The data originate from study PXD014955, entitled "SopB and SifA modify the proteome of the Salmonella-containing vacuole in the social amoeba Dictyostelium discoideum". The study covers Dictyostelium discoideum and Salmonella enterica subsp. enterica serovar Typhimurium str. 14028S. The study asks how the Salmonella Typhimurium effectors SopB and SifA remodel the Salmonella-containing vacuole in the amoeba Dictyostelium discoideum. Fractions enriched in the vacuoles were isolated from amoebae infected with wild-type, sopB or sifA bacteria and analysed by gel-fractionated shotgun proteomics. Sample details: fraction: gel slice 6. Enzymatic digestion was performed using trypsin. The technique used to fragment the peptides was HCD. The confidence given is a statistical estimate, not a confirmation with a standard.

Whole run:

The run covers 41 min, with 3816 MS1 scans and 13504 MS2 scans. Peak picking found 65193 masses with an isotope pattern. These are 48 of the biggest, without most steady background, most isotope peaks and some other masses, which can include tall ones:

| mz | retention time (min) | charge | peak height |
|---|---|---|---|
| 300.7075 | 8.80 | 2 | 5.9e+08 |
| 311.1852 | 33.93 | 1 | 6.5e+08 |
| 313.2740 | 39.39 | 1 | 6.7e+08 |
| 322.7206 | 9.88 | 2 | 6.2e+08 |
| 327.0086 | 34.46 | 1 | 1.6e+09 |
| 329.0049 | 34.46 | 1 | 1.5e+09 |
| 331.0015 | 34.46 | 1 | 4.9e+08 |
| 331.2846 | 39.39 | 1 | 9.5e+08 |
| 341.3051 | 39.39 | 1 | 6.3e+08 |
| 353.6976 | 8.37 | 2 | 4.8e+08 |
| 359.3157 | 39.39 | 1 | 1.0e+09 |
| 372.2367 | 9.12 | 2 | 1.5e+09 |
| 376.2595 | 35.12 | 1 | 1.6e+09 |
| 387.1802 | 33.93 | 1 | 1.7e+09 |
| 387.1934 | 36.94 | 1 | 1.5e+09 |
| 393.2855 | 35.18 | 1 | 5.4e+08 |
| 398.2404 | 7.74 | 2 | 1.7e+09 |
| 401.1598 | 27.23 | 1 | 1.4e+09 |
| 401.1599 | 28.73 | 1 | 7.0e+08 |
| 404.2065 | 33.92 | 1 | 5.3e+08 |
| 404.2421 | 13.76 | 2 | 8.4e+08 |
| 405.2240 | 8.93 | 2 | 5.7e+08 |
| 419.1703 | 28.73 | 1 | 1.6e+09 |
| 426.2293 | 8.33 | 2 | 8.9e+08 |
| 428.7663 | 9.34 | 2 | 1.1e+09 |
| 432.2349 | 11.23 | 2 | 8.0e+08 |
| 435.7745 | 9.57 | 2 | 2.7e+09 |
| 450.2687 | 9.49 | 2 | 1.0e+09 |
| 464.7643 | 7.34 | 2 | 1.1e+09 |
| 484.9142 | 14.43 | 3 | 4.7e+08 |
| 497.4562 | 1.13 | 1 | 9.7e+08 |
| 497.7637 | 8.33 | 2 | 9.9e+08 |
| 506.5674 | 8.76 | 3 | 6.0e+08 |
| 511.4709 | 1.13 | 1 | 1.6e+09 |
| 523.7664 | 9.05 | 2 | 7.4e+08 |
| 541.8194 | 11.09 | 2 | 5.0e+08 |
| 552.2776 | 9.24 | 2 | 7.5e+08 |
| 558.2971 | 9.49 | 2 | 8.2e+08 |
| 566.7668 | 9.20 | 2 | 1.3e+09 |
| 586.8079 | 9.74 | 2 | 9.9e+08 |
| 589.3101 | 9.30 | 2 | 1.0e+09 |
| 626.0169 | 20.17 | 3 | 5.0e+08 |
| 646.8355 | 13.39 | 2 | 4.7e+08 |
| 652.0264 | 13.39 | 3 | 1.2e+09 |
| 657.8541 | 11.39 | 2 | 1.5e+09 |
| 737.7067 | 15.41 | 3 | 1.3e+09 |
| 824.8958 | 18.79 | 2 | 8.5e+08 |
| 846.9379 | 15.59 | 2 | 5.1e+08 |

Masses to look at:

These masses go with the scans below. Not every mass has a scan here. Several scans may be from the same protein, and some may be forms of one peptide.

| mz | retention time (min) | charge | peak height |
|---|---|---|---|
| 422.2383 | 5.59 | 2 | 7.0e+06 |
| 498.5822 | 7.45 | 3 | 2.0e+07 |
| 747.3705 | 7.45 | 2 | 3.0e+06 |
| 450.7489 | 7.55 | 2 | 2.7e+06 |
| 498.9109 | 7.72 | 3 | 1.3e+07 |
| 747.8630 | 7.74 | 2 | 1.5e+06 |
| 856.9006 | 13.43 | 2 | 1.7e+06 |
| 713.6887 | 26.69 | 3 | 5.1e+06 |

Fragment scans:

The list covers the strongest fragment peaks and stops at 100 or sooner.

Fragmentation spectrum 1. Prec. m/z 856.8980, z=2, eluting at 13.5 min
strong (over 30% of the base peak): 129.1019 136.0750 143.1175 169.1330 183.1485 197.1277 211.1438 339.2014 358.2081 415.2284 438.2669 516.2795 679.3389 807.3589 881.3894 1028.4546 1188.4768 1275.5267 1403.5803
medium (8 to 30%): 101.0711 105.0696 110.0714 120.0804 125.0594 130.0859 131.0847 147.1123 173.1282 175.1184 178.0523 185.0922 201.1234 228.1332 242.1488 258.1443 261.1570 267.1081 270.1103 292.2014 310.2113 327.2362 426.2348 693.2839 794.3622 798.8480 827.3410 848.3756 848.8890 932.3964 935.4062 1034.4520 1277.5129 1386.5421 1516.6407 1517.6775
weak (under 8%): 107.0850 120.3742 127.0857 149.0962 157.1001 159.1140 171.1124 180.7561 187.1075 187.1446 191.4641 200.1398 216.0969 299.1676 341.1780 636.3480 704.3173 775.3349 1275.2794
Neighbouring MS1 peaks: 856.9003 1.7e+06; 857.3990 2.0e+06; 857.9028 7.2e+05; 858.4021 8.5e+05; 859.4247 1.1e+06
Interpreted peaks:
y1: 147.1123
y2: 261.1570
y3: 358.2081
y4: 415.2284
y5: 516.2795
y6: 679.3389
y7: 794.3622
y8: 881.3894
y9: 1028.4546
y10: 1188.4768
y11: 1275.5267
y12: 1403.5803
y14²⁺: 807.3589
b2: 197.1277
b3: 310.2113
b4: 438.2669
b9: 1034.4520
y1-H2O: 129.1019
y1-NH3: 130.0859
y3-NH3: 341.1780
y12-NH3: 1386.5421
y12-H2O²⁺: 693.2839
y14-NH3²⁺: 798.8480
b3-H2O: 292.2014
a2: 169.1330
parent-NH3²⁺: 848.3756
int(PL-CO): 183.1485
int(PL): 211.1438
int(QS): 216.0969
int(LQ): 242.1488
int(PLQ): 339.2014
int(PLQS): 426.2348
immonium Q: 101.0711
immonium F: 120.0804
immonium Y: 136.0750
Leading candidate: VPLQSC(+57.02)FSDYTGPNK [99%]

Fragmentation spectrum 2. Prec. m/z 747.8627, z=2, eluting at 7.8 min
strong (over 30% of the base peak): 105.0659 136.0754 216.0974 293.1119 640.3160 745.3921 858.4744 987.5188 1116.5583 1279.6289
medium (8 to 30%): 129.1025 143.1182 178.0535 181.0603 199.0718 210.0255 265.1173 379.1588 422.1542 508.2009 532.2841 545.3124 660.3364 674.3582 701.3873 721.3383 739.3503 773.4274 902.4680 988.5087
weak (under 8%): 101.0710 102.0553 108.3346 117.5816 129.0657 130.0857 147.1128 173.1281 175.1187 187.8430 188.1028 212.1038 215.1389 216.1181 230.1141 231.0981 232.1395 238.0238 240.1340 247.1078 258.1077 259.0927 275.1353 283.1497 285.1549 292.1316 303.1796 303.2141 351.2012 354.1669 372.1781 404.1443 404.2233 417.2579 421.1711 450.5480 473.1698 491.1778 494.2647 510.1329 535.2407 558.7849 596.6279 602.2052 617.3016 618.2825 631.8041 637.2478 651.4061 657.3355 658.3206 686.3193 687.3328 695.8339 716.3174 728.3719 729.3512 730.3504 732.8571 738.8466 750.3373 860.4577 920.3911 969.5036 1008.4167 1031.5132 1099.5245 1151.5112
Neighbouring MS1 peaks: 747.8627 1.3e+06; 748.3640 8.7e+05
Interpreted peaks:
y1: 147.1128
y2: 303.2141
y3: 417.2579
y4: 545.3124
y5: 674.3582
y6: 745.3921
y7: 858.4744
y8: 987.5188
y8²⁺: 494.2647
y9: 1116.5583
y9²⁺: 558.7849
y10: 1279.6289
y10²⁺: 640.3160
b2: 216.0974
b3: 379.1588
b4: 508.2009
b5: 637.2478
b6: 750.3373
y1-H2O: 129.1025
y1-NH3: 130.0857
y5-NH3: 657.3355
y6-NH3: 728.3719
y8-H2O: 969.5036
y9-NH3: 1099.5245
y10-NH3²⁺: 631.8041
y11-NH3²⁺: 695.8339
b2-NH3: 199.0718
b4-NH3: 491.1778
a2: 188.1028
parent-H2O²⁺: 738.8466
parent-NH3²⁺: 739.3503
int(EQ-CO): 230.1141
int(EQ(+0.98)-CO): 231.0981
int(EQ): 258.1077
int(EQ(+0.98)): 259.0927
int(YE-CO): 265.1173
int(YE): 293.1119
int(EQ(+0.98)L-H2O): 354.1669
int(EQ(+0.98)L): 372.1781
int(YEQ(+0.98)-H2O): 404.1443
int(QYE): 421.1711
int(YEQ(+0.98)): 422.1542
int(YEQ(+0.98)L): 535.2407
immonium Q: 101.0710
immonium E: 102.0553
immonium Y: 136.0754
Leading candidate: SQYEQ(+0.98)LAEQNRK [99%]

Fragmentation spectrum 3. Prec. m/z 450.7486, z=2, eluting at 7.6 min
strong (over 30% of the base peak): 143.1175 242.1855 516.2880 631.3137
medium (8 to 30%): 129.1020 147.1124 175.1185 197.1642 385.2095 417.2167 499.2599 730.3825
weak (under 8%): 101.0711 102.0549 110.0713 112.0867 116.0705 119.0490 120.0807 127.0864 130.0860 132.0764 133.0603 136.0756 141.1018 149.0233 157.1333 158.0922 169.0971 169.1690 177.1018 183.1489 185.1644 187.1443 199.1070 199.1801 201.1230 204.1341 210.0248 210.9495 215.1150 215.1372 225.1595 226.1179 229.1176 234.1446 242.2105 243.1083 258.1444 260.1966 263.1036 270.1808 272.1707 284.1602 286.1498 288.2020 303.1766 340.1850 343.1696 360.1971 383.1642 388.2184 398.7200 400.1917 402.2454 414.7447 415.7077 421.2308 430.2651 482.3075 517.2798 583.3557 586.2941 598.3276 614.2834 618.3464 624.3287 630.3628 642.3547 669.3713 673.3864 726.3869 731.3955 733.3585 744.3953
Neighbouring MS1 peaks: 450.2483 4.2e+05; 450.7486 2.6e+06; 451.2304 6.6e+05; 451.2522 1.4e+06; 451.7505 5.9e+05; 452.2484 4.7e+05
Interpreted peaks:
y1: 175.1185
y2: 303.1766
y3: 360.1971
y4: 417.2167
y5: 516.2880
y6: 631.3137
y7: 730.3825
b2: 270.1808
b3: 385.2095
y1-NH3: 158.0922
y2-NH3: 286.1498
y3-NH3: 343.1696
y4-NH3: 400.1917
y5-NH3: 499.2599
y6-NH3: 614.2834
a1: 143.1175
a2: 242.1855
int(GGQ): 243.1083
immonium Q: 101.0711
immonium R-NH3: 112.0867
Leading candidate: (+57.02)-IVDVGGQR [75%] or (+57.02)-LVDVGGQR [15%]
I/L variants: identical fragment masses.

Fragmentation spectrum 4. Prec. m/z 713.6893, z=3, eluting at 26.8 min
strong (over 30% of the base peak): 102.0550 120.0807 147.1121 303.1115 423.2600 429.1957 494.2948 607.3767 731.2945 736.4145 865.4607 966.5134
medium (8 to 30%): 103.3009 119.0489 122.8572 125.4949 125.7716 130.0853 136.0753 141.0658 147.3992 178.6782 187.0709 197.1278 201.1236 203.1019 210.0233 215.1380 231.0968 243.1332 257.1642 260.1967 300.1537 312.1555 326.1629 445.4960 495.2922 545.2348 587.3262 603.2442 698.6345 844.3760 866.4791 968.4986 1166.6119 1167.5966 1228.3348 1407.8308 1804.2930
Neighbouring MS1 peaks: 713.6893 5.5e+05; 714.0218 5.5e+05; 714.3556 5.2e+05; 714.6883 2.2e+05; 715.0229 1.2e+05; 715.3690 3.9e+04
Interpreted peaks: none made
Leading candidate: not identified

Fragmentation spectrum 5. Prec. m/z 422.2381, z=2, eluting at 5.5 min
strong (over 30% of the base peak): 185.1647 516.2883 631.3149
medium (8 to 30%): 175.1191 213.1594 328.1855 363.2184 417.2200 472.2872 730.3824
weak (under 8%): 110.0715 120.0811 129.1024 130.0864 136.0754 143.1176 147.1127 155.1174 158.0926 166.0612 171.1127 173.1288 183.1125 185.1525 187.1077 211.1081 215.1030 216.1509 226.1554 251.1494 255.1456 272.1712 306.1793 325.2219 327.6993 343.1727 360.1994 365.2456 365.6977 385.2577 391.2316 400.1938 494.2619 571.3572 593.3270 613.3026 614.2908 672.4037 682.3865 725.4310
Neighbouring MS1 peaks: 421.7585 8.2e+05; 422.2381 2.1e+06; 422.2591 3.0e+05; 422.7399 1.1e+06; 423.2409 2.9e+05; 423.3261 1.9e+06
Interpreted peaks:
y1: 175.1191
y3: 360.1994
y4: 417.2200
y5: 516.2883
y6: 631.3149
y7: 730.3824
y7²⁺: 365.6977
b2: 213.1594
b3: 328.1855
y1-NH3: 158.0926
y3-NH3: 343.1727
y4-NH3: 400.1938
y6-H2O: 613.3026
y6-NH3: 614.2908
a2: 185.1647
int(VD-CO): 187.1077
int(VD): 215.1030
Leading candidate: LVDVGGQR [50%] or IVDVGGQR [50%]
I/L variants: identical fragment masses.

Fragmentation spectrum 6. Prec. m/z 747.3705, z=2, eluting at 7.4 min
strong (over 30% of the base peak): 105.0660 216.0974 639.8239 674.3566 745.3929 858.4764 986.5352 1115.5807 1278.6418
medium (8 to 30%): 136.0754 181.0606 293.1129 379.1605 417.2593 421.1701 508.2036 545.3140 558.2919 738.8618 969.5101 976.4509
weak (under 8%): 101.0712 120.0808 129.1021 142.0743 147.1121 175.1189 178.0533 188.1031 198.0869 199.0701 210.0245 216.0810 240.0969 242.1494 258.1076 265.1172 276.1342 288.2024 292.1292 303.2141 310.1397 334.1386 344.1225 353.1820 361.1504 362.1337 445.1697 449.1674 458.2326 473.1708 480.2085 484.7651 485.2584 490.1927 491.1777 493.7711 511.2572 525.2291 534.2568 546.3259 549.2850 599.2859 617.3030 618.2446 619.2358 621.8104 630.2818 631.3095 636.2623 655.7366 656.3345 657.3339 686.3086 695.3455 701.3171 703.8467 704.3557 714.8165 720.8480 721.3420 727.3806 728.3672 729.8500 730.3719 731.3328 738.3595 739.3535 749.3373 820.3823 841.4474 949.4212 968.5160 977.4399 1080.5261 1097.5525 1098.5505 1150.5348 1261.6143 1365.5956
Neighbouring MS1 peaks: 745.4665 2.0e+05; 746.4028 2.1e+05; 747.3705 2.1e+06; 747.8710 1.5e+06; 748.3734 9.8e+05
Relative to scan 2, this peptide measures about 0.98 Da lighter. Shared peaks include scan 2's b4, y1, y2, y3, y4, y5, y6 and y7. Shifted by that mass, divided by the ion's charge: that scan's b5 to 636.2623, b6 to 749.3373, y8 to 986.5352, y8²⁺ to 493.7711, y9 to 1115.5807.
Interpreted peaks:
y1: 147.1121
y2: 303.2141
y3: 417.2593
y4: 545.3140
y5: 674.3566
y6: 745.3929
y7: 858.4764
y8: 986.5352
y8²⁺: 493.7711
y9: 1115.5807
y9²⁺: 558.2919
y10: 1278.6418
y10²⁺: 639.8239
y11²⁺: 703.8467
b2: 216.0974
b3: 379.1605
b4: 508.2036
b5: 636.2623
b6: 749.3373
b7: 820.3823
b8: 949.4212
y1-H2O: 129.1021
y5-NH3: 657.3339
y6-H2O: 727.3806
y6-NH3: 728.3672
y7-NH3: 841.4474
y8-H2O: 968.5160
y8-NH3: 969.5101
y8-H2O²⁺: 484.7651
y8-NH3²⁺: 485.2584
y9-NH3: 1098.5505
y9-H2O²⁺: 549.2850
y10-NH3: 1261.6143
y10-NH3²⁺: 631.3095
y11-NH3²⁺: 695.3455
b2-H2O: 198.0869
b2-NH3: 199.0701
b3-H2O: 361.1504
b3-NH3: 362.1337
b4-H2O: 490.1927
b4-NH3: 491.1777
b5-H2O: 618.2446
b5-NH3: 619.2358
b6-H2O: 731.3328
a2: 188.1031
a4: 480.2085
parent-H2O²⁺: 738.3595
parent-NH3²⁺: 738.8618
int(EQ-H2O): 240.0969
int(QL): 242.1494
int(EQ): 258.1076
int(YE-CO): 265.1172
int(QY): 292.1292
int(YE): 293.1129
int(QYE): 421.1701
int(YEQL): 534.2568
immonium Q: 101.0712
immonium Y: 136.0754
Leading candidate: SQYEQLAEQNRK [99%]

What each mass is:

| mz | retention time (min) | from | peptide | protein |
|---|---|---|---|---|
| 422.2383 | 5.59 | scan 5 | LVDVGGQR (I or L uncertain) | gpaD (or a close relative) |
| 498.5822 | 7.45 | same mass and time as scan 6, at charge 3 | SQYEQLAEQNRK | KRT10 of Homo sapiens (or a close relative), a contaminant |
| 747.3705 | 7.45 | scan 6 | SQYEQLAEQNRK | KRT10 of Homo sapiens (or a close relative), a contaminant |
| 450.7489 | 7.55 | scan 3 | (+57.02)-IVDVGGQR (I or L uncertain) | gpaD (or a close relative) |
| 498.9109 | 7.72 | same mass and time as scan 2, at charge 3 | SQYEQ(+0.98)LAEQNRK | KRT10 of Homo sapiens (or a close relative), a contaminant |
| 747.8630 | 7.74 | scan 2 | SQYEQ(+0.98)LAEQNRK | KRT10 of Homo sapiens (or a close relative), a contaminant |
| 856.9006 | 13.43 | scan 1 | VPLQSC(+57.02)FSDYTGPNK | gpaD |
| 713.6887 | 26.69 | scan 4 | unknown | - |

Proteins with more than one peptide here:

- Scans 1, 3 and 5: 3 peptides of Guanine nucleotide-binding protein alpha-4 subunit (gpaD, P34042). These scans cover residues 194-201 and 277-291 of its 345 residues. 2 of the peptides could also come from a close relative.